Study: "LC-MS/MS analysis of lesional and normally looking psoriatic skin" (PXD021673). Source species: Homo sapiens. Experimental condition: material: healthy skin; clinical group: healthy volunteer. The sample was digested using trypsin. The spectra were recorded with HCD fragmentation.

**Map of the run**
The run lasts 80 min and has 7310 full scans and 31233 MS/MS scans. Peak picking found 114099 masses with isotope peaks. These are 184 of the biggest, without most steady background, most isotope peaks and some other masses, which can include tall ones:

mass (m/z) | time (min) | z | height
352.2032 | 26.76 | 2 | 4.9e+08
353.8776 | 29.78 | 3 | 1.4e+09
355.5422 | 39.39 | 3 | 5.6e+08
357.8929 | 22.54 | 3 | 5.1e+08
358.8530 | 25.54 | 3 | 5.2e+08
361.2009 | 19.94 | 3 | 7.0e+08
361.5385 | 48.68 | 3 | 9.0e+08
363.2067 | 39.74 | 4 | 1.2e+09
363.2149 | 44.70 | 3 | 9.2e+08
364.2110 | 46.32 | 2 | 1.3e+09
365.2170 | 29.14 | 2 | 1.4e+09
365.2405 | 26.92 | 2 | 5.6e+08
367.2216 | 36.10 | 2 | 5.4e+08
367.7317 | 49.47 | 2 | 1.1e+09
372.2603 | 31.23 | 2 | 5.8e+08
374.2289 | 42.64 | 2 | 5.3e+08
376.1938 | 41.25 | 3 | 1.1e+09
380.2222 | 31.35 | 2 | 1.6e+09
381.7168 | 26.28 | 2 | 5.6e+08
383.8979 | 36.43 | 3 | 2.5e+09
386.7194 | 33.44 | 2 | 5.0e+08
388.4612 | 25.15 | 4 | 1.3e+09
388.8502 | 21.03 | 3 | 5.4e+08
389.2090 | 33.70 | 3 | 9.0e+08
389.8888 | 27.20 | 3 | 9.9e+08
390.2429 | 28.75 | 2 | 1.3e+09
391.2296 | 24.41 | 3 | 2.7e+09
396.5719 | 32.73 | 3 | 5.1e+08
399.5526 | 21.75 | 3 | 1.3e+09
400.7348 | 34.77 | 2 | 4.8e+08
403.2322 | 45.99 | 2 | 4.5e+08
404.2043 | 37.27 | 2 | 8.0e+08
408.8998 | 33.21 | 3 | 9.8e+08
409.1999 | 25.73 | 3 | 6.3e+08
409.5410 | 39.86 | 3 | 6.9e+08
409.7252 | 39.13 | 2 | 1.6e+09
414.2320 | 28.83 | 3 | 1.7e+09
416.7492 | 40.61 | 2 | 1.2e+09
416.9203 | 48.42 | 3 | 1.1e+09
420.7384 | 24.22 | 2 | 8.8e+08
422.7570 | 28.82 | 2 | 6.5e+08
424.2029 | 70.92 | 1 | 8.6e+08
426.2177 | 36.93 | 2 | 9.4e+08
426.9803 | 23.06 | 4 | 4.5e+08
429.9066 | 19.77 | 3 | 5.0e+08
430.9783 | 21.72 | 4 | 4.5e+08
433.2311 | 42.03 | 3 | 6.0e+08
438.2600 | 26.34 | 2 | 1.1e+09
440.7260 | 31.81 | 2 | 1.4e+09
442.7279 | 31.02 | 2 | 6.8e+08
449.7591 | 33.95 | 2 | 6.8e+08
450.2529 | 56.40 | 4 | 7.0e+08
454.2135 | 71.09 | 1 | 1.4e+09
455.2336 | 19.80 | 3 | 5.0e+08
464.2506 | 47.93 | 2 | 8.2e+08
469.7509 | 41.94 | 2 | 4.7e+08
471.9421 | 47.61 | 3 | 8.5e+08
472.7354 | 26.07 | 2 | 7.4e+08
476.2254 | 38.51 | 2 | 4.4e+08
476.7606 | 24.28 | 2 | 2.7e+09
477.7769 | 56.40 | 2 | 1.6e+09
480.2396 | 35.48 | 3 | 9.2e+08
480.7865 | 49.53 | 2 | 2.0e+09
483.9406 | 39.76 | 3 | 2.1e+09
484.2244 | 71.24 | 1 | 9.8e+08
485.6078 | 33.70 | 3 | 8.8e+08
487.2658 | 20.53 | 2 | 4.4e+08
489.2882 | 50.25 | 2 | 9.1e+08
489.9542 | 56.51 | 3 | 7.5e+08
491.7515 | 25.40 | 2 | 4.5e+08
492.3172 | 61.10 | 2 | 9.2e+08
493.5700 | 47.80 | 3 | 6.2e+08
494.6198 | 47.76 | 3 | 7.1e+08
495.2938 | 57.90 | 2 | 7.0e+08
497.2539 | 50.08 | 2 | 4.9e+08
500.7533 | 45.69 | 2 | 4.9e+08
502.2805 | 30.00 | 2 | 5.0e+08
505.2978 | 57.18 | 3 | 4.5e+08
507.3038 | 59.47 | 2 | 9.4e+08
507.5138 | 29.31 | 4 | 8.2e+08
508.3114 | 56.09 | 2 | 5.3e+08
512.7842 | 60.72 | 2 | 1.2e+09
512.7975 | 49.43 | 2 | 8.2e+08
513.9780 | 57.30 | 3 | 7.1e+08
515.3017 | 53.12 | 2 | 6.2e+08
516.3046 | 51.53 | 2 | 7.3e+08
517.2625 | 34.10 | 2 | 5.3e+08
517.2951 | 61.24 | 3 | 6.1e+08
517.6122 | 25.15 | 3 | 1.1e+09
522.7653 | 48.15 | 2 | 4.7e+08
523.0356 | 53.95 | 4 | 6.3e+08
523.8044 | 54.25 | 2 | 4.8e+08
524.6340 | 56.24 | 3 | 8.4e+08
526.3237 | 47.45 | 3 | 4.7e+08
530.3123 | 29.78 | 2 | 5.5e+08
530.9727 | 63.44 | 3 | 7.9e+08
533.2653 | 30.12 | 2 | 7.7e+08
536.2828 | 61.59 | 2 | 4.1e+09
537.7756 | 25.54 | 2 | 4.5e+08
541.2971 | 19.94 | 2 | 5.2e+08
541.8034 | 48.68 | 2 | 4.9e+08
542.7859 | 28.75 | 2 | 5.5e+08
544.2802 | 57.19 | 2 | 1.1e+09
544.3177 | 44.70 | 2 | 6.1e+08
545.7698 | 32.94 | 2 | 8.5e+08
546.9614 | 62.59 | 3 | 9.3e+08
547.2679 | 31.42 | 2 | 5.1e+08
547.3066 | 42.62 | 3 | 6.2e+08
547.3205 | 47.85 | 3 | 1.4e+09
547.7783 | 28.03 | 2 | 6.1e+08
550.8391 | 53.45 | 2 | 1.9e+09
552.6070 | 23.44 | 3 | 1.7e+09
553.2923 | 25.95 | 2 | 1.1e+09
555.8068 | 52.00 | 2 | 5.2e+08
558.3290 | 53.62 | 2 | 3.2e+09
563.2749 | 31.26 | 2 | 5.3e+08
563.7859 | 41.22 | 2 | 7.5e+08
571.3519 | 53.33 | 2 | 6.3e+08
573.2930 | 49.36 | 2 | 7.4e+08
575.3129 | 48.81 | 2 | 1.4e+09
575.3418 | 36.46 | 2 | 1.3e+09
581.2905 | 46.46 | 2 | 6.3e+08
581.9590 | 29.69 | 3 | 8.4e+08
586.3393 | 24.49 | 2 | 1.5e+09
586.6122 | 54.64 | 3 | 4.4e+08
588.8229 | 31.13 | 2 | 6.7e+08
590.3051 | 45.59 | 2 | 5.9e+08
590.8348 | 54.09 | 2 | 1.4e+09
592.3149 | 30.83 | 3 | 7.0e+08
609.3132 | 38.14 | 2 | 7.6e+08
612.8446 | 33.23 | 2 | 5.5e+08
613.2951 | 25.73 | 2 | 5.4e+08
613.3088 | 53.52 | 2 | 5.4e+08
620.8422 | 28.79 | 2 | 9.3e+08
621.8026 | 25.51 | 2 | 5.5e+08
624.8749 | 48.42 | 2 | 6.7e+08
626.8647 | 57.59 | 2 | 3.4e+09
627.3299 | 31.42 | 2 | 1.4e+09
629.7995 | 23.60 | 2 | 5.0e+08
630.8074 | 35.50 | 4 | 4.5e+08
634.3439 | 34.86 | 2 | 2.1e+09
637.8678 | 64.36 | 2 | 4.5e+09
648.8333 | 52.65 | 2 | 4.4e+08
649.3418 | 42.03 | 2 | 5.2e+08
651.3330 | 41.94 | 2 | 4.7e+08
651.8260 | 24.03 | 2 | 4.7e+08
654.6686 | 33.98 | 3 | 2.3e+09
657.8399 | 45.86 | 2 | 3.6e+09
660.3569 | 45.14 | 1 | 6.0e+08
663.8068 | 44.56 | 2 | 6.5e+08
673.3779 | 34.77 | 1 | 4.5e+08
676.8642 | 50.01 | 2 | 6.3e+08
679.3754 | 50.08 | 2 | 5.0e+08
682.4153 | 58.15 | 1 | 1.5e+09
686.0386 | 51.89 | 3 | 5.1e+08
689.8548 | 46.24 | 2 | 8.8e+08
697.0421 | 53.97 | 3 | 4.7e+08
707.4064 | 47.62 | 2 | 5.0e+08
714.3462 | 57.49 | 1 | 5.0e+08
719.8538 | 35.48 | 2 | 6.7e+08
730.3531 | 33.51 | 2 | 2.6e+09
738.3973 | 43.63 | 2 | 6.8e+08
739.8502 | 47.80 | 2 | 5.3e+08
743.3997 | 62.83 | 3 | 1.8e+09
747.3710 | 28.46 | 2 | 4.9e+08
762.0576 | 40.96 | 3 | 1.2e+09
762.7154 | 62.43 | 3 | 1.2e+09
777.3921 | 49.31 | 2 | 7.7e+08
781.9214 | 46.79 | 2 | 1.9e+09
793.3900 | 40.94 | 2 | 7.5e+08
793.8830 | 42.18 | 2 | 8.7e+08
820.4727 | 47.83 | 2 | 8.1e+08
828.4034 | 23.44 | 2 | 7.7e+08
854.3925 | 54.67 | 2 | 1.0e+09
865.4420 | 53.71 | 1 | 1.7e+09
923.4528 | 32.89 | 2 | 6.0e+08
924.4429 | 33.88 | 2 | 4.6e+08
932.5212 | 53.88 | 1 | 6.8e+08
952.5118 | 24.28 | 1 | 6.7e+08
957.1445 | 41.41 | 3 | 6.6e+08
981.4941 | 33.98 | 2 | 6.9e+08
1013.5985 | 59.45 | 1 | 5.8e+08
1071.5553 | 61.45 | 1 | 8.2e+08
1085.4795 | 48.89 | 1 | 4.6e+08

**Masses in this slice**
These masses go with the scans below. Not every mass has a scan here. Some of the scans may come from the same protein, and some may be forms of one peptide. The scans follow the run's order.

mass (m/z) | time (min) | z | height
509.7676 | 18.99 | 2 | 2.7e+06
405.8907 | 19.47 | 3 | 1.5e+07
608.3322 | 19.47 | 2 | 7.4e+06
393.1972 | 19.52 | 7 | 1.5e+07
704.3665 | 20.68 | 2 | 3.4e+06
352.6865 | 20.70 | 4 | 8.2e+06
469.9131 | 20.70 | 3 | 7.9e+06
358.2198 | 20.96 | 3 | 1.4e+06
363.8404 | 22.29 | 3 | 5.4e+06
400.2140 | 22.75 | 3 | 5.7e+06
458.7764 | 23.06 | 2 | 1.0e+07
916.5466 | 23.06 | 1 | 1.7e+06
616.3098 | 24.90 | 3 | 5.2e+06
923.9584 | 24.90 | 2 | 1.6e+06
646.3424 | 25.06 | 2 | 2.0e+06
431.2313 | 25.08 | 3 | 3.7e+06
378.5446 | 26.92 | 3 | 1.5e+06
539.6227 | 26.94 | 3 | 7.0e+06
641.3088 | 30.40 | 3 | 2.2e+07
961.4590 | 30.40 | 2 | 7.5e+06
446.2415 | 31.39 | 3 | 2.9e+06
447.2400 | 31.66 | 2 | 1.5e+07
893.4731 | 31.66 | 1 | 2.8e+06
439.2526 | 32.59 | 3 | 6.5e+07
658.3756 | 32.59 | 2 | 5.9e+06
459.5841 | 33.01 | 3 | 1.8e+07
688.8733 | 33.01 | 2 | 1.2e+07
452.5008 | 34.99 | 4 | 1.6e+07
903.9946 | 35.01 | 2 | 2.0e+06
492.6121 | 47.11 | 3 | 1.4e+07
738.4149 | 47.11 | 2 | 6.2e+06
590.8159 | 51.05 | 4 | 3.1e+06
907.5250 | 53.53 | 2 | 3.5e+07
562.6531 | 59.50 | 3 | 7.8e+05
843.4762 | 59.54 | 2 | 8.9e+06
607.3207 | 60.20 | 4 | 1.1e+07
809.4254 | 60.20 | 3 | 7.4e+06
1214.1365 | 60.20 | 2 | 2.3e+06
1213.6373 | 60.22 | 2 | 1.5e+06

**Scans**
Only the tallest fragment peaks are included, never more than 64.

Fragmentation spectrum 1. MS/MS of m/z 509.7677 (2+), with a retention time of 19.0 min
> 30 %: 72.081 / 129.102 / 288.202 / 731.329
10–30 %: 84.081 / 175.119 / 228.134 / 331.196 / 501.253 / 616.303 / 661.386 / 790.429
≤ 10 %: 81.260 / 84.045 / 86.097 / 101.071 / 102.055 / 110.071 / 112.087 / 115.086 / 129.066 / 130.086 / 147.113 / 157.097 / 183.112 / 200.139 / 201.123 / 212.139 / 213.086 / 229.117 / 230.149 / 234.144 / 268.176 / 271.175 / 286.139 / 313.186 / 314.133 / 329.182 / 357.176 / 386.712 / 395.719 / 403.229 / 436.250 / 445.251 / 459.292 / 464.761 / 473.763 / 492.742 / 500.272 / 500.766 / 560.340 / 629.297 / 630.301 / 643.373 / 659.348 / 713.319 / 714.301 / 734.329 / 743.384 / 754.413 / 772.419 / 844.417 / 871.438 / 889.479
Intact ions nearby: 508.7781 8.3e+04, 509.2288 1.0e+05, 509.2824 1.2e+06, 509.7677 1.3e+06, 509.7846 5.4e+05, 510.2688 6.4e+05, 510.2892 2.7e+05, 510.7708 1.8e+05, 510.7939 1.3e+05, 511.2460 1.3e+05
Top candidate: KRSEDDLR (probable, 95%)
Fragment assignments: {"Imm-E-H2O": 84.05, "Imm-K-NH3": 84.08, "Imm-L/I": 86.10, "Imm-E": 102.06, "Imm-R-NH3": 112.09, "y1": 175.12, "b2-NH3": 268.18, "y2-NH3": 271.18, "y2": 288.20, "y3": 403.23, "prec-H2O^2": 500.77, "prec-NH3^2": 501.25, "b5": 616.30, "b6-H2O": 713.32, "b6-NH3": 714.30, "b6": 731.33, "y6": 734.33, "b7": 844.42}

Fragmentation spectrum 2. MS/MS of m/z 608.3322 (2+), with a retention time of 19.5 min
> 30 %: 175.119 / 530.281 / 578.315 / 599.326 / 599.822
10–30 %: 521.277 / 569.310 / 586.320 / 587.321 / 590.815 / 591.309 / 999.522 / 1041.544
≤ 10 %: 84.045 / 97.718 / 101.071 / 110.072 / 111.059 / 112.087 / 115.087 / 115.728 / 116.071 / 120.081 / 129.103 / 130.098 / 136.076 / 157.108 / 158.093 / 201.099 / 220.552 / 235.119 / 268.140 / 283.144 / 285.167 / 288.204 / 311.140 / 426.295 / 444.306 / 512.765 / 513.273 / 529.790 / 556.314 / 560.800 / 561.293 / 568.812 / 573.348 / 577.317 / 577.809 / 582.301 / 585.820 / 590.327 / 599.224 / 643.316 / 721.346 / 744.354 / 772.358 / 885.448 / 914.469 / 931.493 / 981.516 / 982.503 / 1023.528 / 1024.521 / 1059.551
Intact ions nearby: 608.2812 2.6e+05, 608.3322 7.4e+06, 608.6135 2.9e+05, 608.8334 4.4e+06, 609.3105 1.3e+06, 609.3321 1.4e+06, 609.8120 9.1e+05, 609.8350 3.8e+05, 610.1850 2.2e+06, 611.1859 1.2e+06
Top candidate: QRTQEELRR (secure, 98%)
Fragment assignments: {"Imm-E-H2O": 84.05, "a1": 101.07, "Imm-R-NH3": 112.09, "y1-H2O": 157.11, "y1-NH3": 158.09, "y1": 175.12, "b2-NH3": 268.14, "b2": 285.17, "y3-H2O": 426.30, "y3": 444.31, "b8-NH3^2": 512.77, "b8^2": 521.28, "y4": 573.35, "prec-H2O^2": 599.33, "prec-NH3^2": 599.82, "b5": 643.32, "b6": 772.36, "b7": 885.45, "y7-NH3": 914.47, "y7": 931.49, "b8-H2O": 1023.53, "b8-NH3": 1024.52, "b8": 1041.54}

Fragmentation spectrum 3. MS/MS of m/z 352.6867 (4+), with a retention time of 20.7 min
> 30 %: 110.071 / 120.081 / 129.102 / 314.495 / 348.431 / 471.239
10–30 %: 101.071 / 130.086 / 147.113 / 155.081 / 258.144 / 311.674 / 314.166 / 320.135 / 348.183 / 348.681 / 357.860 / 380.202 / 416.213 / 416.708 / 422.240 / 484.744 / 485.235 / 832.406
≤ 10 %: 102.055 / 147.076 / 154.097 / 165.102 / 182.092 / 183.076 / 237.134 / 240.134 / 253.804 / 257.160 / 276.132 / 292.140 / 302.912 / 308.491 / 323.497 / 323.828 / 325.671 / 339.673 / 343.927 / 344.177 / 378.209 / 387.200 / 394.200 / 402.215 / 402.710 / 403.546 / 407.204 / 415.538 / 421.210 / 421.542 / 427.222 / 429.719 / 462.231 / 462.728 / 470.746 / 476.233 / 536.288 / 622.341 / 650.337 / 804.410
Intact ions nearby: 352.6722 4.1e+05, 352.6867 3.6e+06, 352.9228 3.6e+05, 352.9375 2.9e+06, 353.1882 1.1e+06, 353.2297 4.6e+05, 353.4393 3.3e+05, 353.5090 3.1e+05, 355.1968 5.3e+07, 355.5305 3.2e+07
Top candidate: QAHLRNEHFQK (secure, 99%)
Fragment assignments: {"a1": 101.07, "Imm-E": 102.06, "Imm-H": 110.07, "Imm-F": 120.08, "y1-H2O": 129.10, "y1-NH3": 130.09, "y1": 147.11, "b2-H2O": 182.09, "b2-NH3": 183.08, "y2-H2O": 257.16, "y2-NH3": 258.14, "internal FQ": 276.13, "y9^4": 302.91, "b3-NH3": 320.14, "prec-H2O^4": 348.18, "prec-NH3^4": 348.43, "prec-NH3^4 M+1": 348.68, "y8^3": 357.86, "y9^3": 403.55, "b7-H2O^2": 416.21, "b7-NH3^2": 416.71, "b10^3": 421.21, "b10^3 M+1": 421.54, "y3": 422.24, "y10^3": 427.22, "y7-H2O^2": 470.75, "b8-H2O^2": 484.74, "b8-NH3^2": 485.24, "y8^2": 536.29, "b7-NH3": 832.41}

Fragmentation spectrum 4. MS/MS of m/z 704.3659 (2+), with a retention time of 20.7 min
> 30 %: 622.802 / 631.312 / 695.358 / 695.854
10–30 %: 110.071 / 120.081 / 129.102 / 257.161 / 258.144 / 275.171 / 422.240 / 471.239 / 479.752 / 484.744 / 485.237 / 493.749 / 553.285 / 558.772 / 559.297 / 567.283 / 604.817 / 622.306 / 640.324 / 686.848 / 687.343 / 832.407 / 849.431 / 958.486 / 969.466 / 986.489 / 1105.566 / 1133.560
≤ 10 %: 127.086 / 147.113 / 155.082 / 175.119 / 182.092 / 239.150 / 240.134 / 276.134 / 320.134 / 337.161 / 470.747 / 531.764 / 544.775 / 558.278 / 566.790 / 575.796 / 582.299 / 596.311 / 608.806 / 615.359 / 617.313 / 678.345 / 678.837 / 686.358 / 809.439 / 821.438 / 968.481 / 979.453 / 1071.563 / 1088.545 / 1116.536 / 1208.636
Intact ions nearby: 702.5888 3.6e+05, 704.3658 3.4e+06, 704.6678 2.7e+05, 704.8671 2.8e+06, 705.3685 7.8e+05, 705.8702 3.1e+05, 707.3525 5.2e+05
Top candidate: QAHLRNEHFQK (secure, 99%)
Fragment assignments: {"Imm-H": 110.07, "Imm-F": 120.08, "y1-H2O": 129.10, "y1": 147.11, "b2-H2O": 182.09, "y2-H2O": 257.16, "y2-NH3": 258.14, "y2": 275.17, "internal FQ": 276.13, "b3-NH3": 320.13, "b3": 337.16, "y3": 422.24, "b8-H2O^2": 484.74, "b8-NH3^2": 485.24, "b8^2": 493.75, "b9-H2O^2": 558.28, "b9-NH3^2": 558.77, "y4": 559.30, "b9^2": 567.28, "y9^2": 604.82, "b10-H2O^2": 622.31, "b10-NH3^2": 622.80, "b10^2": 631.31, "prec-H2O^2": 695.36, "prec-NH3^2": 695.85, "a7": 821.44, "b7-NH3": 832.41, "b7": 849.43, "y7": 958.49, "b8-H2O": 968.48, "b8-NH3": 969.47, "b8": 986.49, "y8": 1071.56, "a9": 1105.57, "b9-NH3": 1116.54, "b9": 1133.56, "y9": 1208.64}

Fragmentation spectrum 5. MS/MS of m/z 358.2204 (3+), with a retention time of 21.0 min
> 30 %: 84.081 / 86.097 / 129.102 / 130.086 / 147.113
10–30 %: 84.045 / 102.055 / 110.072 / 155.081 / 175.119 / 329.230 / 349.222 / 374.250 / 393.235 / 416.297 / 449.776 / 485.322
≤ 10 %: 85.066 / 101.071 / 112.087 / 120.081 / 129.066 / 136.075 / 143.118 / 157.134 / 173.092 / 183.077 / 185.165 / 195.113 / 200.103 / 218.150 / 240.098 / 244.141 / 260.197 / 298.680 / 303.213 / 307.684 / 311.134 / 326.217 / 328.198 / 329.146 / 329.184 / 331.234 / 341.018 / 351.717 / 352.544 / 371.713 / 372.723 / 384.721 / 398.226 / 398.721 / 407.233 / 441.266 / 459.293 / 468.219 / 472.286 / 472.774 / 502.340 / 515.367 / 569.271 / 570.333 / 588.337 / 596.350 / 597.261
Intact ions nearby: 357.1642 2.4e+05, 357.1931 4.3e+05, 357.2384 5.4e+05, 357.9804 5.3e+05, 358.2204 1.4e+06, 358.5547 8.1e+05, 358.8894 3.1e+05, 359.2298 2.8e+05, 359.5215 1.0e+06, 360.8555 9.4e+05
Top candidate: RSLKEQAIK (secure, 99%)
Fragment assignments: {"Imm-E-H2O": 84.05, "Imm-K-NH3": 84.08, "Imm-L/I": 86.10, "Imm-Q": 101.07, "Imm-E": 102.06, "Imm-R-NH3": 112.09, "y1-H2O": 129.10, "y1-NH3": 130.09, "y1": 147.11, "b2": 244.14, "y2": 260.20, "b5-H2O^2": 298.68, "b5^2": 307.68, "internal EQA-H2O": 311.13, "internal EQA": 329.15, "a3": 329.23, "y3": 331.23, "prec-NH3^3": 352.54, "b6^2": 371.71, "b7-H2O^2": 398.23, "b7-NH3^2": 398.72, "b7^2": 407.23, "y8-H2O^2": 449.78, "y4": 459.29, "b4": 485.32, "y5-H2O": 570.33, "y5": 588.34, "b5-H2O": 596.35}

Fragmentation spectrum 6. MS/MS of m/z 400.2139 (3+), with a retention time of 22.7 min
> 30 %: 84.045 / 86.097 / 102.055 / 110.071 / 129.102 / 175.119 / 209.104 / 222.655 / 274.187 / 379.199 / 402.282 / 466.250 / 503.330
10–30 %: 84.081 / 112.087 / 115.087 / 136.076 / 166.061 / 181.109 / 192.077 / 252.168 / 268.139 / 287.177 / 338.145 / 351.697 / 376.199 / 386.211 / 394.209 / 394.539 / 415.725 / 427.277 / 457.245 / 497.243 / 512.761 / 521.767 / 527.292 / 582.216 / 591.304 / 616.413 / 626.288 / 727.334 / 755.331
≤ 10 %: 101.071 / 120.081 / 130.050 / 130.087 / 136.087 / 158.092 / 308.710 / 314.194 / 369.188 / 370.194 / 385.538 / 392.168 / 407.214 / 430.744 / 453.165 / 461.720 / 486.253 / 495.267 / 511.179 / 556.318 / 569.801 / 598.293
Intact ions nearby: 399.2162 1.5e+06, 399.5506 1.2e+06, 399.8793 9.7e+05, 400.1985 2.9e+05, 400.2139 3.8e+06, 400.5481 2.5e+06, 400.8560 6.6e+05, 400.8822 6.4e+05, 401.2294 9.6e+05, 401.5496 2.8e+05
Against scan 2, the neutral mass is about 17.03 Da lighter. Shared peaks include scan 2's y1. Shifted by that mass, divided by the ion's charge: scan 2's b2 to 268.14, b5 to 626.29, b6 to 755.33, b8^2 to 512.76.
Top candidate: (-17.03)-QRTQEELRR (secure, 99%)
Fragment assignments: {"a1": 84.05, "Imm-L/I": 86.10, "Imm-Q": 101.07, "Imm-E": 102.06, "Imm-R-NH3": 112.09, "y1-NH3": 158.09, "y1": 175.12, "y3^2": 222.66, "b2": 268.14, "y4^2": 287.18, "y2-NH3": 314.19, "y5^2": 351.70, "b3": 369.19, "internal RTQ": 386.21, "prec-H2O^3": 394.21, "prec-NH3^3": 394.54, "y6-NH3^2": 407.21, "y6^2": 415.73, "y3-NH3": 427.28, "y7-H2O^2": 457.25, "y7^2": 466.25, "b4": 497.24, "b8^2": 512.76, "y4-NH3": 556.32, "a5": 598.29, "b5": 626.29, "a6": 727.33, "b6": 755.33}

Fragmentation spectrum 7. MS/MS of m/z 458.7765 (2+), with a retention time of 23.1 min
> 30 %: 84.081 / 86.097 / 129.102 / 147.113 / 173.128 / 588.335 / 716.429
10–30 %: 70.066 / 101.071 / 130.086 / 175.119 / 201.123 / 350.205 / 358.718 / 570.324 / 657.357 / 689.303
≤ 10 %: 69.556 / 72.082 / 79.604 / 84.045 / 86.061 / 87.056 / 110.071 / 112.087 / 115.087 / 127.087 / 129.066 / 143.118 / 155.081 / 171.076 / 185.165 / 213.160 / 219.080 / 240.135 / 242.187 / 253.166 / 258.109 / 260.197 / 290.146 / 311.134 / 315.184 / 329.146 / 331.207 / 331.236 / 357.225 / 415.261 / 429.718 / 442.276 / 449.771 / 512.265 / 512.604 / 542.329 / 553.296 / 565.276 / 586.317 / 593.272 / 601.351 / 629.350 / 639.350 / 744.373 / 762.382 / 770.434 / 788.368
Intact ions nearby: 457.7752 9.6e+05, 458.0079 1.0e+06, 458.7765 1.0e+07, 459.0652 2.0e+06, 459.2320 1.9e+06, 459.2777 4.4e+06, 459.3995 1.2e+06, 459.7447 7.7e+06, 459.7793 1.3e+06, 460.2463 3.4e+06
Against scan 5, this peptide measures about 156.10 Da lighter. Shared peaks include that scan's y1, y2, y3 and y5.
Top candidate: SLKEQAIK (secure, 99%)
Fragment assignments: {"Imm-E-H2O": 84.05, "Imm-K-NH3": 84.08, "Imm-L/I": 86.10, "Imm-Q": 101.07, "y1-H2O": 129.10, "y1-NH3": 130.09, "y1": 147.11, "a2": 173.13, "b2": 201.12, "y2-H2O": 242.19, "internal EQ": 258.11, "y2": 260.20, "internal EQA-H2O": 311.13, "internal EQA": 329.15, "y3": 331.24, "y6-NH3^2": 350.21, "y6^2": 358.72, "y7^2": 415.26, "prec-H2O^2": 449.77, "y5-H2O": 570.32, "b5": 586.32, "y5": 588.34, "b6-H2O": 639.35, "b6": 657.36, "y6": 716.43, "b7": 770.43}

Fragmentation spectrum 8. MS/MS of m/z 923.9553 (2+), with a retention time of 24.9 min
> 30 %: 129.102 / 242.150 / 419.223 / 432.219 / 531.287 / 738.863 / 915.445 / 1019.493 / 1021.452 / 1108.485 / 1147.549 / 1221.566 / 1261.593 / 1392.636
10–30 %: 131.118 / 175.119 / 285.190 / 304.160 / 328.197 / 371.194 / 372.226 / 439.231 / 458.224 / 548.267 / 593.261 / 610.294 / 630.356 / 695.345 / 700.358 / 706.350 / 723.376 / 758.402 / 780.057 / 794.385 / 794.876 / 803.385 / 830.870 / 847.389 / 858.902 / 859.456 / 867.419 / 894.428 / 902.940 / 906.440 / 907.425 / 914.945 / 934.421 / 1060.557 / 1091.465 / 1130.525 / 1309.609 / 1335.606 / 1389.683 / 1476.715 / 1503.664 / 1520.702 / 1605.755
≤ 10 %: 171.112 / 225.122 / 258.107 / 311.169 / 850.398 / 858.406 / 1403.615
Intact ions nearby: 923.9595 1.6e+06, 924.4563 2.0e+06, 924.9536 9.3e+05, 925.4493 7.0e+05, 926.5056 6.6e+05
Top candidate: IQESKNQC(+57.02)TQVVQER (secure, 99%)
Fragment assignments: {"y1": 175.12, "b2-NH3": 225.12, "b2": 242.15, "internal QE": 258.11, "y2": 304.16, "b3": 371.19, "y3": 432.22, "b4": 458.22, "y4": 531.29, "y5": 630.36, "y11^2": 695.35, "b6": 700.36, "y12^2": 738.86, "y13-H2O^2": 794.39, "y13-NH3^2": 794.88, "y13^2": 803.39, "y14-H2O^2": 858.41, "y14-NH3^2": 858.90, "y7": 859.46, "y14^2": 867.42, "prec-H2O^2": 914.95, "prec-NH3^2": 915.45, "y8": 1019.49, "y9-NH3": 1130.53, "y9": 1147.55, "y10": 1261.59, "y11": 1389.68, "y12": 1476.72, "y13": 1605.76}

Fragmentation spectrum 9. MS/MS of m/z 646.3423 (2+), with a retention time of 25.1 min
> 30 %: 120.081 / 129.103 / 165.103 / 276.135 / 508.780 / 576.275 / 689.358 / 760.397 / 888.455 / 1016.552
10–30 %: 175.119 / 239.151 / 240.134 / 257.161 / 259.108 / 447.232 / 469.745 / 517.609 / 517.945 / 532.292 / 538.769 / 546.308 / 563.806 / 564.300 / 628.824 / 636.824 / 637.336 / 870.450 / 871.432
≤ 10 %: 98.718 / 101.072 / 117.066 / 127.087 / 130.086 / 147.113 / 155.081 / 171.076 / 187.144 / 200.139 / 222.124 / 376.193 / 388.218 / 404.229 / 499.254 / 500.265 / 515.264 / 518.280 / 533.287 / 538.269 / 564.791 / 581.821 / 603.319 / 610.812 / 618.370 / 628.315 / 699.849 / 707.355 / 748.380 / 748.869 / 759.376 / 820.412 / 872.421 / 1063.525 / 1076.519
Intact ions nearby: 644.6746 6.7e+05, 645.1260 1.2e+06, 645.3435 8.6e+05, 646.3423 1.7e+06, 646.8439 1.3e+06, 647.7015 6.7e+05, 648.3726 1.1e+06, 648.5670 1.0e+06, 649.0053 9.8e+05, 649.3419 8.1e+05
Top candidate: FQKQALEASNR (secure, 99%)
Fragment assignments: {"Imm-Q": 101.07, "Imm-F": 120.08, "y1": 175.12, "internal QK": 257.16, "b2-NH3": 259.11, "b2": 276.14, "y3": 376.19, "b3": 404.23, "y4": 447.23, "y9-NH3^2": 500.27, "y9^2": 508.78, "b4-NH3": 515.26, "b4": 532.29, "y10-H2O^2": 563.81, "y10-NH3^2": 564.30, "y5": 576.28, "b5": 603.32, "prec-H2O^2": 637.34, "y6": 689.36, "y7": 760.40, "y8-H2O": 870.45, "y8-NH3": 871.43, "y8": 888.46, "y9": 1016.55}

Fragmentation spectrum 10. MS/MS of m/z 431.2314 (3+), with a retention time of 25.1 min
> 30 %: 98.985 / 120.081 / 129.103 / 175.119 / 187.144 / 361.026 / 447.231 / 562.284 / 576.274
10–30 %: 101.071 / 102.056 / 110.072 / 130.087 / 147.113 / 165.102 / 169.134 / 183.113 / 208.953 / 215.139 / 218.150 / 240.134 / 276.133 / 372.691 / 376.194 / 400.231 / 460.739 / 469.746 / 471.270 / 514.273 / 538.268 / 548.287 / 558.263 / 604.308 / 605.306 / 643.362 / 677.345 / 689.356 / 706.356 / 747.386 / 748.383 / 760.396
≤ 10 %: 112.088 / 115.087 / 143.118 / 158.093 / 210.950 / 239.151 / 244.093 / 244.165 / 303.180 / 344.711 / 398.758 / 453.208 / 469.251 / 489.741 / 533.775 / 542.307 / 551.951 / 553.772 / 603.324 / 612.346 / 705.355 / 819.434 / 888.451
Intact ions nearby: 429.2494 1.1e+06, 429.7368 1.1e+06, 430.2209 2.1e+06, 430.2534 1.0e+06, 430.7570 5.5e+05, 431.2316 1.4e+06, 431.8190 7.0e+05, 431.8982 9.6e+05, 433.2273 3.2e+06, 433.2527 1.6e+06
The same neutral mass as scan 9, at another charge and at about the same time. Shared peaks include scan 9's b5, y1, y3, y4, y5, y6, y7 and y8.
Top candidate: FQKQALEASNR (secure, 99%)
Fragment assignments: {"Imm-Q": 101.07, "Imm-E": 102.06, "Imm-R-NH3": 112.09, "Imm-F": 120.08, "y1-NH3": 158.09, "y1": 175.12, "b2": 276.13, "y3": 376.19, "y4": 447.23, "b4-H2O": 514.27, "y5-H2O": 558.26, "y5": 576.27, "b5": 603.32, "y6": 689.36, "y7": 760.40, "y8": 888.45}

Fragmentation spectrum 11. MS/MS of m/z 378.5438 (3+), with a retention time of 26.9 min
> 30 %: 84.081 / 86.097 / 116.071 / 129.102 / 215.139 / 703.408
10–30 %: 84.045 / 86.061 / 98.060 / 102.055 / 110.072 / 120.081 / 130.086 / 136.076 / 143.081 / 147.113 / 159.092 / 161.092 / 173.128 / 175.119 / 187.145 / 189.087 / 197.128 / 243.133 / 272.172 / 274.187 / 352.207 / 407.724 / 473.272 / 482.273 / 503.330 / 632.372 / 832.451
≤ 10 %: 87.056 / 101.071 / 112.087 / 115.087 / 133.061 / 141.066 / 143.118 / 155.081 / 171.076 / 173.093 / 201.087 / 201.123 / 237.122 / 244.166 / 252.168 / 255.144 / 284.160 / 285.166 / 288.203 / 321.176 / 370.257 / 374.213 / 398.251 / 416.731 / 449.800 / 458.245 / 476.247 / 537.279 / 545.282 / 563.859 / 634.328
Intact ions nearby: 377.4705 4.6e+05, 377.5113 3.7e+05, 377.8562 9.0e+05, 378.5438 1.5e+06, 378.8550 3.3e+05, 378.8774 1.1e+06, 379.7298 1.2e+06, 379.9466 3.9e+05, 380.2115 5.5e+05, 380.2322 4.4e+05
Top candidate: STLEAETRVK (secure, 99%)
Fragment assignments: {"Imm-E-H2O": 84.05, "Imm-K-NH3": 84.08, "Imm-L/I": 86.10, "Imm-E": 102.06, "Imm-R-NH3": 112.09, "y1-H2O": 129.10, "y1-NH3": 130.09, "y1": 147.11, "a2": 161.09, "b2-H2O": 171.08, "b2": 189.09, "y4^2": 252.17, "b3-H2O": 284.16, "y6^2": 352.21, "y7-H2O^2": 407.72, "y7^2": 416.73, "y8^2": 473.27, "y4": 503.33, "y5": 632.37, "y6": 703.41, "y7": 832.45}

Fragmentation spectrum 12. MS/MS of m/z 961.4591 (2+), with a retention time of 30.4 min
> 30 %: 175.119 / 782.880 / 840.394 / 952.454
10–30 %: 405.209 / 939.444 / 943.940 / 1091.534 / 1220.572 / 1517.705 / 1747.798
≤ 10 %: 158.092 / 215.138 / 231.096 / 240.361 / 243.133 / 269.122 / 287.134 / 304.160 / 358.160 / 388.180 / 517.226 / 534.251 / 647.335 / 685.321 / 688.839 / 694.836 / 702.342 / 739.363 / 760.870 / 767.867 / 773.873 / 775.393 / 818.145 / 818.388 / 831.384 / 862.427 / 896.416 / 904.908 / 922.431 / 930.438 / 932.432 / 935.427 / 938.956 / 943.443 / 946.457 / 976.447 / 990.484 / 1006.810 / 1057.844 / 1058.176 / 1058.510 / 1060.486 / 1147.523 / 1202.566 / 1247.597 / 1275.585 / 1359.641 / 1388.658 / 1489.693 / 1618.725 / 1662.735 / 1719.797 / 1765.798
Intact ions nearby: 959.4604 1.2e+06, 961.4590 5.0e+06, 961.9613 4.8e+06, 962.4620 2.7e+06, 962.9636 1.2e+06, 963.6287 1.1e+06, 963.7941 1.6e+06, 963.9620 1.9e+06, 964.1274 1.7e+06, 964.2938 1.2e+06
Top candidate: LEDSTRETQSQLETER (secure, 99%)
Fragment assignments: {"y1-NH3": 158.09, "y1": 175.12, "a2": 215.14, "internal ET": 231.10, "b2": 243.13, "y2-NH3": 287.13, "y2": 304.16, "b3": 358.16, "y3-NH3": 388.18, "y3": 405.21, "y4-NH3": 517.23, "y4": 534.25, "y5": 647.34, "b6-NH3": 685.32, "y11^2": 688.84, "b12^2": 694.84, "b6": 702.34, "y12^2": 739.36, "y13-H2O^2": 773.87, "y6": 775.39, "y13^2": 782.88, "b7": 831.38, "y14^2": 840.39, "y7": 862.43, "y15^2": 904.91, "b8": 932.43, "prec-H2O^2": 952.45, "y8": 990.48, "b9": 1060.49, "y9": 1091.53, "b10": 1147.52, "y10-H2O": 1202.57, "y10": 1220.57, "b11": 1275.59, "y11-NH3": 1359.64, "b12": 1388.66, "b13": 1517.71, "a15": 1719.80, "b15": 1747.80}

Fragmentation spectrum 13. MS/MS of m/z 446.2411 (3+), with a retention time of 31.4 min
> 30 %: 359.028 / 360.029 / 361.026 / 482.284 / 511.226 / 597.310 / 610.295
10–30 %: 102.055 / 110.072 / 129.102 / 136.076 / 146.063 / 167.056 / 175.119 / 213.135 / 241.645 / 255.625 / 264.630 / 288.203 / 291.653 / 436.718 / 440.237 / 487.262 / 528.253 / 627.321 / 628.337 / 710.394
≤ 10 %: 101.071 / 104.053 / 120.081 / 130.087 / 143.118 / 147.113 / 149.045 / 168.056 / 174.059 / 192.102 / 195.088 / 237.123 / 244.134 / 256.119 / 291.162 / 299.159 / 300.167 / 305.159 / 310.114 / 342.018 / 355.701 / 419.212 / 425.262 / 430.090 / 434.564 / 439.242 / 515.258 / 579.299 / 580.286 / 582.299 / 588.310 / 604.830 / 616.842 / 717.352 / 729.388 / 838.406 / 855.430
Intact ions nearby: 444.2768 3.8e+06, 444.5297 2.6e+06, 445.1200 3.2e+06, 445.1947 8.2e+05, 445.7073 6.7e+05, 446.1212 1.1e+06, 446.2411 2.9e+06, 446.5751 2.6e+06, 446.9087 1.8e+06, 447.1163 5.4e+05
Top candidate: QQRDVLDGHLR (secure, 99%)
Fragment assignments: {"a1": 101.07, "Imm-H": 110.07, "y1": 175.12, "internal GH": 195.09, "y3^2": 213.14, "y4^2": 241.65, "b4-H2O^2": 255.63, "b4-NH3^2": 256.12, "b4^2": 264.63, "y2": 288.20, "y5^2": 299.16, "b5-H2O^2": 305.16, "internal DGH": 310.11, "y6^2": 355.70, "b7-H2O^2": 419.21, "y3": 425.26, "prec-H2O^3": 440.24, "y4": 482.28, "b4-NH3": 511.23, "b4": 528.25, "y5-H2O": 579.30, "y5-NH3": 580.29, "y5": 597.31, "y10^2": 604.83, "b5-NH3": 610.30, "b5": 627.32, "y6": 710.39, "b7-NH3": 838.41, "b7": 855.43}

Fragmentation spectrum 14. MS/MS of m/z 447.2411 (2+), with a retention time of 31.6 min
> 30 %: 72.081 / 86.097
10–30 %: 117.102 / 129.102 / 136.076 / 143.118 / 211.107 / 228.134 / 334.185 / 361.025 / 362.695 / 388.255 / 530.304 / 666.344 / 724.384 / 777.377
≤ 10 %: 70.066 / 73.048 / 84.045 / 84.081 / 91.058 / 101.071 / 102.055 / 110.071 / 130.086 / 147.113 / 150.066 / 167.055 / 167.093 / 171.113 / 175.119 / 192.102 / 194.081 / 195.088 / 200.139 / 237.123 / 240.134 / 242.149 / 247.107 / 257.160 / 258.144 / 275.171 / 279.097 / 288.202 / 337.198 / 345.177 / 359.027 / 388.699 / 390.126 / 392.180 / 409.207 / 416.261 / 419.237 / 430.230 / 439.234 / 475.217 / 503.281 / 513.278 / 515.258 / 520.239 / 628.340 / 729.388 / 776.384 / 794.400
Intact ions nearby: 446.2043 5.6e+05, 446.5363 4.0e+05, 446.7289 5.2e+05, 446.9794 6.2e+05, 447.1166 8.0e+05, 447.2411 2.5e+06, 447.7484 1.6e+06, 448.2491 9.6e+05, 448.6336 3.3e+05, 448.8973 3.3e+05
Top candidate: VQYDLQK (secure, 99%)
Fragment assignments: {"Imm-V": 72.08, "Imm-Q-NH3": 84.05, "Imm-K-NH3": 84.08, "Imm-L/I": 86.10, "Imm-Q": 101.07, "y1-H2O": 129.10, "y1-NH3": 130.09, "Imm-Y": 136.08, "y1": 147.11, "a2": 200.14, "b2-NH3": 211.11, "b2": 228.13, "internal LQ": 242.15, "y2-H2O": 257.16, "y2-NH3": 258.14, "y2": 275.17, "internal YD": 279.10, "y3": 388.26, "y6-H2O^2": 388.70, "internal YDL": 392.18, "y4": 503.28, "internal QYDL": 520.24, "y5": 666.34, "y6-H2O": 776.38, "y6-NH3": 777.38, "y6": 794.40}

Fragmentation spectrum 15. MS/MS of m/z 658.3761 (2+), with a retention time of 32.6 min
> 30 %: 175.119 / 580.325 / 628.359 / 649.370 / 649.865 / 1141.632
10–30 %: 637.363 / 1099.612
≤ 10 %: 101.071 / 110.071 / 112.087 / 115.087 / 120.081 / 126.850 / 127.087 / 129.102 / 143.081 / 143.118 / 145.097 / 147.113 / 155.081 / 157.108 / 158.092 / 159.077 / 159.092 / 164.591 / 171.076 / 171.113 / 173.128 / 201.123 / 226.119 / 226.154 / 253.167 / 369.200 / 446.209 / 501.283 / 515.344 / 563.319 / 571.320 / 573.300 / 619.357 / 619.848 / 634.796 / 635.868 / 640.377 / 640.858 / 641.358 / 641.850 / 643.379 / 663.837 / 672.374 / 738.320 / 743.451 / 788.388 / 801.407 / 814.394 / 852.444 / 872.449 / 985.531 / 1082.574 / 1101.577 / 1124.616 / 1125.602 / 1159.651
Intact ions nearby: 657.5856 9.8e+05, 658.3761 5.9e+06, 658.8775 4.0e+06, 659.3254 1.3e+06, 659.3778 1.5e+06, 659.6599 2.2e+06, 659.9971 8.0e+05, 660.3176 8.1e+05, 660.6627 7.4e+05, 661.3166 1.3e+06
Top candidate: RLSSEVEALRR (secure, 99%)
Fragment assignments: {"Imm-R-NH3": 112.09, "y1-H2O": 157.11, "y1-NH3": 158.09, "internal LS-CO": 173.13, "y1": 175.12, "internal LS": 201.12, "b2-NH3": 253.17, "y4": 515.34, "b10^2": 571.32, "b5": 573.30, "y10^2": 580.33, "prec-H2O^2": 649.37, "prec-NH3^2": 649.87, "b6": 672.37, "y6": 743.45, "b7": 801.41, "b8": 872.45, "b9": 985.53, "b10-NH3": 1124.62, "b10": 1141.63, "y10": 1159.65}

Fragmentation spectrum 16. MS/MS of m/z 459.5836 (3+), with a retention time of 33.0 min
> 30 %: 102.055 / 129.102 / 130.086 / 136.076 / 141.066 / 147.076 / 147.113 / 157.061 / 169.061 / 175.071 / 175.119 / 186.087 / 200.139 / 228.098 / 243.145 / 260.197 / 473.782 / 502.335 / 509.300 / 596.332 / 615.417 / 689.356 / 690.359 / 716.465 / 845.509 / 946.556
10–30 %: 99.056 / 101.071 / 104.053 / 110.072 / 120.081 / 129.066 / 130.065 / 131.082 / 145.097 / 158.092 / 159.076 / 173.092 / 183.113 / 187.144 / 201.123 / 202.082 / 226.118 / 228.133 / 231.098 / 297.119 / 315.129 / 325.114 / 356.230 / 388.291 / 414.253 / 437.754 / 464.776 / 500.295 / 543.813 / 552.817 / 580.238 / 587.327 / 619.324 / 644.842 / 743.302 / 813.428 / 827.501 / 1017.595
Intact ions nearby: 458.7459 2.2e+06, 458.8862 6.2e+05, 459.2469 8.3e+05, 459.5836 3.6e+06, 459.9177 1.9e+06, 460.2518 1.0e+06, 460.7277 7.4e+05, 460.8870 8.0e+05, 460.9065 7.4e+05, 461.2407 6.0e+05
Top candidate: ANSSATETINKLK (secure, 99%)
Fragment assignments: {"Imm-E": 102.06, "y1-H2O": 129.10, "y1-NH3": 130.09, "internal SA-CO": 131.08, "internal SA-H2O": 141.07, "internal AT-CO": 145.10, "internal SS-CO": 147.08, "y1": 147.11, "internal SS-H2O": 157.06, "a2": 158.09, "internal SA": 159.08, "b2-NH3": 169.06, "internal AT": 173.09, "internal SS": 175.07, "b2": 186.09, "internal IN-CO": 200.14, "internal NS": 202.08, "internal IN": 228.13, "internal TE": 231.10, "internal NK": 243.15, "y2": 260.20, "internal INK": 356.23, "y3": 388.29, "y7-H2O^2": 414.25, "y8-H2O^2": 464.78, "y8^2": 473.78, "y9-H2O^2": 500.30, "y4": 502.34, "y9^2": 509.30, "y10-H2O^2": 543.81, "y10^2": 552.82, "y11-H2O^2": 587.33, "y11^2": 596.33, "y5": 615.42, "y12-NH3^2": 644.84, "y6": 716.47, "y7-H2O": 827.50, "y7": 845.51, "y8": 946.56, "y9": 1017.60}

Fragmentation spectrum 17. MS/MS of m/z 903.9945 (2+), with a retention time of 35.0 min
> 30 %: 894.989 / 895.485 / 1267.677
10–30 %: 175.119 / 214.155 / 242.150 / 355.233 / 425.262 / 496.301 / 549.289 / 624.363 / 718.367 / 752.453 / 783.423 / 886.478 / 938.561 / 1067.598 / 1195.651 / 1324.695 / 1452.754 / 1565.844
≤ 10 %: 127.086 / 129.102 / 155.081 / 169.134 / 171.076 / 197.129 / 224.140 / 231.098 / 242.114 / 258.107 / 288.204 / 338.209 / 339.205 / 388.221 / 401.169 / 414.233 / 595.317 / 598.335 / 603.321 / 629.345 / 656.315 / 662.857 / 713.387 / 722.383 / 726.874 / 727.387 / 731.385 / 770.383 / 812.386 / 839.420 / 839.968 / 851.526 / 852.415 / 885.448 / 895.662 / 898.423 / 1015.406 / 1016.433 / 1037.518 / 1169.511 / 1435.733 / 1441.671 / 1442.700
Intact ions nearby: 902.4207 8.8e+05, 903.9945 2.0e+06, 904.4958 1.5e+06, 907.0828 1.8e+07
Top candidate: QLLQEQESVKQAHLR (secure, 99%)
Fragment assignments: {"y1": 175.12, "a2": 214.16, "b2-H2O": 224.14, "b2": 242.15, "internal QE": 258.11, "y2": 288.20, "b3-NH3": 338.21, "b3": 355.23, "y3": 425.26, "y4": 496.30, "b5-NH3": 595.32, "y10^2": 598.34, "y5": 624.36, "y11^2": 662.86, "y12-NH3^2": 718.37, "b6-H2O": 722.38, "y12^2": 726.87, "y6": 752.45, "y13^2": 783.42, "y14^2": 839.97, "y7": 851.53, "b7-NH3": 852.42, "prec-H2O^2": 894.99, "prec-NH3^2": 895.49, "y8": 938.56, "b9-H2O": 1037.52, "y9": 1067.60, "y10": 1195.65, "y11": 1324.70, "y12-NH3": 1435.73, "y12": 1452.75, "y13": 1565.84}

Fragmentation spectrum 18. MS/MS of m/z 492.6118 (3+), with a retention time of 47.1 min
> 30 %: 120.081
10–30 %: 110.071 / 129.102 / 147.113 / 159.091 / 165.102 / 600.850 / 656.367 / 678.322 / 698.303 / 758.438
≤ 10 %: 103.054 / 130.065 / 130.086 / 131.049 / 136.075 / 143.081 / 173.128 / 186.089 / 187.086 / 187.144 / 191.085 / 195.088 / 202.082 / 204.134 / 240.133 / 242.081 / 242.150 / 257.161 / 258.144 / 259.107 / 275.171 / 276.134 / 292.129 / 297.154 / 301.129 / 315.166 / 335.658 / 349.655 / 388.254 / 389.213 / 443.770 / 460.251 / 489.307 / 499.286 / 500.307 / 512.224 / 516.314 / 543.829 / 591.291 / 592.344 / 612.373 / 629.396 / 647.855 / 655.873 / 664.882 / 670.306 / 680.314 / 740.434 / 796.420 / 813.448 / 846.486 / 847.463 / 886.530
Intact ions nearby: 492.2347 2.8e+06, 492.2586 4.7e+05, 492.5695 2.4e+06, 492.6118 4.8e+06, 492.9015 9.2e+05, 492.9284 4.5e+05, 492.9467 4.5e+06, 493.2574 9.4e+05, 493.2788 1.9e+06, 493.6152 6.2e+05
Top candidate: FQNSLKELQLQK (secure, 99%)
Fragment assignments: {"Imm-F": 120.08, "y1-H2O": 129.10, "y1-NH3": 130.09, "y1": 147.11, "internal NS": 202.08, "internal LQ": 242.15, "y2-H2O": 257.16, "y2-NH3": 258.14, "b2-NH3": 259.11, "y2": 275.17, "b2": 276.13, "internal NSL-H2O": 297.15, "internal NSL": 315.17, "y3": 388.25, "y7^2": 443.77, "y4-NH3": 499.29, "y8^2": 500.31, "y4": 516.31, "y9^2": 543.83, "y10^2": 600.85, "y5-NH3": 612.37, "y5": 629.40, "y11-H2O^2": 655.87, "y11^2": 664.88, "y6-H2O": 740.43, "y6": 758.44, "y7": 886.53}

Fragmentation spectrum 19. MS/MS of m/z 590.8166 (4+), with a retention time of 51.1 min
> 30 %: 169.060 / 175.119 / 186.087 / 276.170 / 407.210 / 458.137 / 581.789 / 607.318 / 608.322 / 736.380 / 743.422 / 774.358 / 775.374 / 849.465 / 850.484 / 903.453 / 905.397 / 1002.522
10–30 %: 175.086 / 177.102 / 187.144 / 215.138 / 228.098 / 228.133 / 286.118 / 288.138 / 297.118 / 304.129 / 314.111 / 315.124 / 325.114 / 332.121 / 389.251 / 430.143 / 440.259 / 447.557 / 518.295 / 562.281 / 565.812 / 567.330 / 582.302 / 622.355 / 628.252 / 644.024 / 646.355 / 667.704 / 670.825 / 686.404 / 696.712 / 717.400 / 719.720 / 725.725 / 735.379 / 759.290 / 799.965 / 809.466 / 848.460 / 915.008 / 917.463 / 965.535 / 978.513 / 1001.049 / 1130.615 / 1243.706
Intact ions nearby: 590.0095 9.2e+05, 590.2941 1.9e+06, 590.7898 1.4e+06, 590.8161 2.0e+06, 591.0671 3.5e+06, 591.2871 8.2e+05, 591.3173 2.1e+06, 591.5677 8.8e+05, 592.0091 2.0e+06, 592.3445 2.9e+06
Compared with scan 16, this peptide measures about 983.51 Da heavier. Recurring here: that scan's b2. Shifted by that mass, divided by the ion's charge: that scan's y1 to 1130.62 (y9 here), y2 to 1243.71 (y10 here), y8^2 to 965.54 (y16^2 here), y9^2 to 1001.05 (y17^2 here).
Top candidate: ANSSATETINKLKVQEQELTR (secure, 99%)
Fragment assignments: {"b2-NH3": 169.06, "y1": 175.12, "b2": 186.09, "internal TI-CO": 187.14, "internal TI": 215.14, "internal IN": 228.13, "y2": 276.17, "y3": 389.25, "y4": 518.30, "y9^2": 565.81, "y14^3": 567.33, "y10^2": 622.36, "y16^3": 644.02, "y5": 646.36, "y17^3": 667.70, "y11^2": 686.40, "y18^3": 696.71, "y19^3": 725.73, "y12^2": 743.42, "y13^2": 799.97, "y14^2": 850.48, "y7": 903.45, "y15^2": 915.01, "y16^2": 965.54, "y17^2": 1001.05, "y8": 1002.52, "y9": 1130.62, "y10": 1243.71}

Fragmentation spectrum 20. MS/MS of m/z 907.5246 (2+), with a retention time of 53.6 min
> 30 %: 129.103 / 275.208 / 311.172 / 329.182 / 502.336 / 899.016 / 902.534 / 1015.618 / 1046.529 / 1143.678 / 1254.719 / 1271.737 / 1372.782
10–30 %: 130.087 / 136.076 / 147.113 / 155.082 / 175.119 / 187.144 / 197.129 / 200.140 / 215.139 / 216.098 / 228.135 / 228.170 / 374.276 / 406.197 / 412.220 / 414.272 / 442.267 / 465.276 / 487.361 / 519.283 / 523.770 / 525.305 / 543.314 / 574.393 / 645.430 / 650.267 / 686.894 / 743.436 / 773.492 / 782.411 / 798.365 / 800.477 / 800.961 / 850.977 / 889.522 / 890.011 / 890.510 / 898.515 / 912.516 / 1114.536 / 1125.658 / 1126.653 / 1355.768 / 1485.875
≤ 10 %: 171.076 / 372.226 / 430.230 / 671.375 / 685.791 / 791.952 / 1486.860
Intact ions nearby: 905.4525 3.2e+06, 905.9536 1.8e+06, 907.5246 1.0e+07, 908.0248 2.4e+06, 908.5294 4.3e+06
Top candidate: ITNLTQQLEQASIVKK (secure, 99%)
Fragment assignments: {"y1-H2O": 129.10, "y1-NH3": 130.09, "y1": 147.11, "a2": 187.14, "b2-H2O": 197.13, "internal NL-CO": 200.14, "b2": 215.14, "internal TN": 216.10, "internal NL": 228.14, "internal VK": 228.17, "y2": 275.21, "b3-H2O": 311.17, "b3": 329.18, "y3": 374.28, "a4": 414.27, "internal TNLT": 430.23, "b4": 442.27, "y4": 487.36, "b5-H2O": 525.31, "b5": 543.31, "y5": 574.39, "y6": 645.43, "b6": 671.38, "y12^2": 686.89, "y13^2": 743.44, "y7": 773.49, "b7-NH3": 782.41, "y14-NH3^2": 791.95, "y15^2": 850.98, "prec-H2O^2": 898.52, "prec-NH3^2": 899.02, "y8": 902.53, "b8": 912.52, "y9": 1015.62, "y10-H2O": 1125.66, "y10-NH3": 1126.65, "y10": 1143.68, "y11-NH3": 1254.72, "y11": 1271.74, "y12-NH3": 1355.77, "y12": 1372.78, "y13": 1485.88}

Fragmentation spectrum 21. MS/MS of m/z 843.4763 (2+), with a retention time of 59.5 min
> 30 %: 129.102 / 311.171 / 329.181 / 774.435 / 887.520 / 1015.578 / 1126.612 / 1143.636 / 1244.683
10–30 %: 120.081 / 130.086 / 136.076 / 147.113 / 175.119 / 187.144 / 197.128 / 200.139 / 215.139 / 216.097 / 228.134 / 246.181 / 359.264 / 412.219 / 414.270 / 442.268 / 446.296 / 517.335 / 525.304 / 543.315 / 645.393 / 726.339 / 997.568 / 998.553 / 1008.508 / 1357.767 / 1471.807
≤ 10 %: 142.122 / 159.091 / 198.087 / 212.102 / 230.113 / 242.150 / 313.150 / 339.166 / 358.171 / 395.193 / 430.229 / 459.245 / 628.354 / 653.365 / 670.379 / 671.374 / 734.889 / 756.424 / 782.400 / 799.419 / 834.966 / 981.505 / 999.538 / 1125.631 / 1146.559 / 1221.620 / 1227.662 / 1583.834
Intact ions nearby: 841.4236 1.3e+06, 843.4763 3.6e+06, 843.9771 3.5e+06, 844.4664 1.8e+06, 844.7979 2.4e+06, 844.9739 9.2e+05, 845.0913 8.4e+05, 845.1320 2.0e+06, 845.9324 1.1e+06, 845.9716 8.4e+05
Against scan 20, this peptide measures about 128.10 Da lighter. Recurring here: that scan's b2, b3, b4, b5, b6 and y1. Shifted by that mass: scan 20's y3 to 246.18 (y2 here), y4 to 359.26 (y3 here), y5 to 446.30 (y4 here), y6 to 517.34 (y5 here), y7 to 645.39 (y6 here).
Top candidate: ITNLTQQLEQASIVK (secure, 99%)
Fragment assignments: {"y1-H2O": 129.10, "y1-NH3": 130.09, "y1": 147.11, "a2": 187.14, "b2-H2O": 197.13, "internal TN-H2O": 198.09, "internal NL-CO": 200.14, "internal TQ-H2O": 212.10, "b2": 215.14, "internal TN": 216.10, "internal NL": 228.13, "internal TQ": 230.11, "internal QL": 242.15, "y2": 246.18, "b3-H2O": 311.17, "b3": 329.18, "internal TQQ": 358.17, "y3": 359.26, "a4": 414.27, "internal TNLT": 430.23, "b4": 442.27, "y4": 446.30, "y5": 517.34, "b5-H2O": 525.30, "b5": 543.32, "y6": 645.39, "b6-H2O": 653.37, "y12-H2O^2": 670.38, "b6": 671.37, "y7-H2O": 756.42, "y7": 774.44, "b7-NH3": 782.40, "prec-NH3^2": 834.97, "y8": 887.52, "y9-H2O": 997.57, "y9-NH3": 998.55, "y9": 1015.58, "y10-H2O": 1125.63, "y10-NH3": 1126.61, "y10": 1143.64, "y11-NH3": 1227.66, "y11": 1244.68, "y12": 1357.77, "y13": 1471.81}

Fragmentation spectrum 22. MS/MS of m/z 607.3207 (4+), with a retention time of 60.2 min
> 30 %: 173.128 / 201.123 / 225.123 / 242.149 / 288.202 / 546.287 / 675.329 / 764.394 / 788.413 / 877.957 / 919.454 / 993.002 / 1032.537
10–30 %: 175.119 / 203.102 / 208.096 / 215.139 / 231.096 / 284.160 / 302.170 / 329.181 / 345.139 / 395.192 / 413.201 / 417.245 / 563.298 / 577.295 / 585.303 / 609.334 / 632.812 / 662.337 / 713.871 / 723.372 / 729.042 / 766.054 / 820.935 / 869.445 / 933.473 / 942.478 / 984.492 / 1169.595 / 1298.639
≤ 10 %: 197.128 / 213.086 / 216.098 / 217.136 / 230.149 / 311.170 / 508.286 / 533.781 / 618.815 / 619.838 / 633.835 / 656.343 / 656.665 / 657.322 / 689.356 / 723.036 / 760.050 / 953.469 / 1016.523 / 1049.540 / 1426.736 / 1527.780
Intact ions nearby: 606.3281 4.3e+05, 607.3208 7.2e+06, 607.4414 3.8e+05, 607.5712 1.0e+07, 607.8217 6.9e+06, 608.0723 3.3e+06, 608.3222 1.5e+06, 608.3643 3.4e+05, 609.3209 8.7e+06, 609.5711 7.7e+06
Top candidate: LQSLTENLTKEHLMLEEELR (secure, 99%)
Fragment assignments: {"internal SL-CO": 173.13, "y1": 175.12, "internal LT-H2O": 197.13, "internal SL": 201.12, "internal TE-CO": 203.10, "internal TE-H2O": 213.09, "internal LT": 215.14, "internal QS": 216.10, "b2-NH3": 225.12, "internal TK": 230.15, "internal TE": 231.10, "b2": 242.15, "internal SLT-H2O": 284.16, "y2": 288.20, "internal SLT": 302.17, "b3-H2O": 311.17, "b3": 329.18, "internal TEN": 345.14, "y3": 417.25, "internal KEHL": 508.29, "y4": 546.29, "y9^2": 585.30, "y5-H2O": 657.32, "y16^3": 662.34, "y5": 675.33, "b12-NH3^2": 689.36, "y11^2": 713.87, "y18^3": 729.04, "y12^2": 764.39, "y6": 788.41, "y13^2": 820.94, "y14-NH3^2": 869.45, "y14^2": 877.96, "y7": 919.45, "y15-H2O^2": 933.47, "y15^2": 942.48, "y16-NH3^2": 984.49, "y16^2": 993.00, "y8": 1032.54, "y17^2": 1049.54, "y9": 1169.60, "y10": 1298.64, "y11": 1426.74, "y12": 1527.78}

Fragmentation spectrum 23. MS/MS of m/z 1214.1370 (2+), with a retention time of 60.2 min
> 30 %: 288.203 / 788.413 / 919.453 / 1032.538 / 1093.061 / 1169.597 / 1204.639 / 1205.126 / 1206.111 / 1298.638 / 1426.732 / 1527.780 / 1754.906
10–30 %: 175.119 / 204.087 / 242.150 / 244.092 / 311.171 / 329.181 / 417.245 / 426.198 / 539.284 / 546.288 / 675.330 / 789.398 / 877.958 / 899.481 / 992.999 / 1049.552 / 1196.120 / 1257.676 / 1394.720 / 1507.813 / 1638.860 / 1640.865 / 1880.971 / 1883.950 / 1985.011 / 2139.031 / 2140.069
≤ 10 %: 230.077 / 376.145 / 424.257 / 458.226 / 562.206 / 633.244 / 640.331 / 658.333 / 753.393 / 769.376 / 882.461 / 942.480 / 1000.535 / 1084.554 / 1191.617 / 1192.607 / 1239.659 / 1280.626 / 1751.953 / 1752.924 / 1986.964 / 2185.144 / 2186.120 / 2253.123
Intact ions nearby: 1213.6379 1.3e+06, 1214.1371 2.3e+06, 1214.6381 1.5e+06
Top candidate: LQSLTENLTKEHLMLEEELR selected as M+1 (secure, 99%)
Fragment assignments: {"y1": 175.12, "b2": 242.15, "internal EN": 244.09, "y2": 288.20, "b3-H2O": 311.17, "b3": 329.18, "y3": 417.25, "b4-H2O": 424.26, "internal LTEN": 458.23, "y4": 546.29, "y5": 675.33, "b7-NH3": 769.38, "y6": 788.41, "y14^2": 877.96, "b8-NH3": 882.46, "b8": 899.48, "y7": 919.45, "y15^2": 942.48, "y16^2": 993.00, "b9": 1000.54, "y8": 1032.54, "y17^2": 1049.55, "y18-NH3^2": 1084.55, "y18^2": 1093.06, "y9": 1169.60, "prec-NH3^2": 1205.13, "b11-H2O": 1239.66, "b11": 1257.68, "y10-H2O": 1280.63, "y10": 1298.64, "b12": 1394.72, "y11": 1426.73, "b13": 1507.81, "y12": 1527.78, "b14": 1638.86, "y13": 1640.87, "y14": 1754.91, "b16": 1880.97, "y15": 1883.95, "y16": 1985.01}

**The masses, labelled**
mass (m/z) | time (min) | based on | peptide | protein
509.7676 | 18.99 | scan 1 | KRSEDDLR | DSP
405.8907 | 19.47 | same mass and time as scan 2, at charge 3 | QRTQEELRR | DSP
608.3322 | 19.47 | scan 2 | QRTQEELRR | DSP
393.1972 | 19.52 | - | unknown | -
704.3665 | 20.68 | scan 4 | QAHLRNEHFQK | DSP
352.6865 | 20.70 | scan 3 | QAHLRNEHFQK | DSP
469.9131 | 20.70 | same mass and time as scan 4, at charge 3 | QAHLRNEHFQK | DSP
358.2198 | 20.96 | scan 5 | RSLKEQAIK | DSP
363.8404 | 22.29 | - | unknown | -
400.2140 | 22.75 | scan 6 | (-17.03)-QRTQEELRR | DSP
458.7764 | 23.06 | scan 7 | SLKEQAIK | DSP
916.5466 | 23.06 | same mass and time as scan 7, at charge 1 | SLKEQAIK | DSP
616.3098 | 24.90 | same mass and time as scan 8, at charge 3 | IQESKNQC(+57.02)TQVVQER | DSP
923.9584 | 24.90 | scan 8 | IQESKNQC(+57.02)TQVVQER | DSP
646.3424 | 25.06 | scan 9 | FQKQALEASNR | DSP
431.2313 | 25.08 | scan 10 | FQKQALEASNR | DSP
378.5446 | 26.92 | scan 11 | STLEAETRVK | DSP
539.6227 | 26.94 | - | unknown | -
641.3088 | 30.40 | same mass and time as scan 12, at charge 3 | LEDSTRETQSQLETER | DSP
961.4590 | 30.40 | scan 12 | LEDSTRETQSQLETER | DSP
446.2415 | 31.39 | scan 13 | QQRDVLDGHLR | DSP
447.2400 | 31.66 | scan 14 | VQYDLQK | DSP
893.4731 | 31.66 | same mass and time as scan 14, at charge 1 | VQYDLQK | DSP
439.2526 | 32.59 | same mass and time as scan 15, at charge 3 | RLSSEVEALRR | DSP
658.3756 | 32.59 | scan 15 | RLSSEVEALRR | DSP
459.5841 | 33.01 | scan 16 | ANSSATETINKLK | DSP
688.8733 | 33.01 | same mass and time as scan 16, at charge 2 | ANSSATETINKLK | DSP
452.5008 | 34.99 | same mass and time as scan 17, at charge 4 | QLLQEQESVKQAHLR | DSP
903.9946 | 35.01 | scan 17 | QLLQEQESVKQAHLR | DSP
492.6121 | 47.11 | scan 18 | FQNSLKELQLQK | DSP
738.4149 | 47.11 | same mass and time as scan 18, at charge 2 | FQNSLKELQLQK | DSP
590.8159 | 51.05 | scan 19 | ANSSATETINKLKVQEQELTR | DSP
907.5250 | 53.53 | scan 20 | ITNLTQQLEQASIVKK | DSP
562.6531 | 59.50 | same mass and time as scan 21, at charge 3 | ITNLTQQLEQASIVK | DSP
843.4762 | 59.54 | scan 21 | ITNLTQQLEQASIVK | DSP
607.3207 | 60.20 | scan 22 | LQSLTENLTKEHLMLEEELR | DSP
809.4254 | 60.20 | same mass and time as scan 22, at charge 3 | LQSLTENLTKEHLMLEEELR | DSP
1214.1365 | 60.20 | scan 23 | LQSLTENLTKEHLMLEEELR selected as M+1 | DSP
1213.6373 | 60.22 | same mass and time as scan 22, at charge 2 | LQSLTENLTKEHLMLEEELR | DSP

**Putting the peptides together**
- Scans 1, 2, 3, 4, 5, 6, 7, 8, 9, 10, 11, 12, 13, 14, 15, 16, 17, 18, 19, 20, 21, 22 and 23: 19 peptides of Desmoplakin (DSP, P15924). These scans cover residues 1510-1537, 1559-1570, 1603-1645, 1648-1687, 1706-1725, 1787-1812, 1841-1850 and 1917-1932 of its 2871 residues.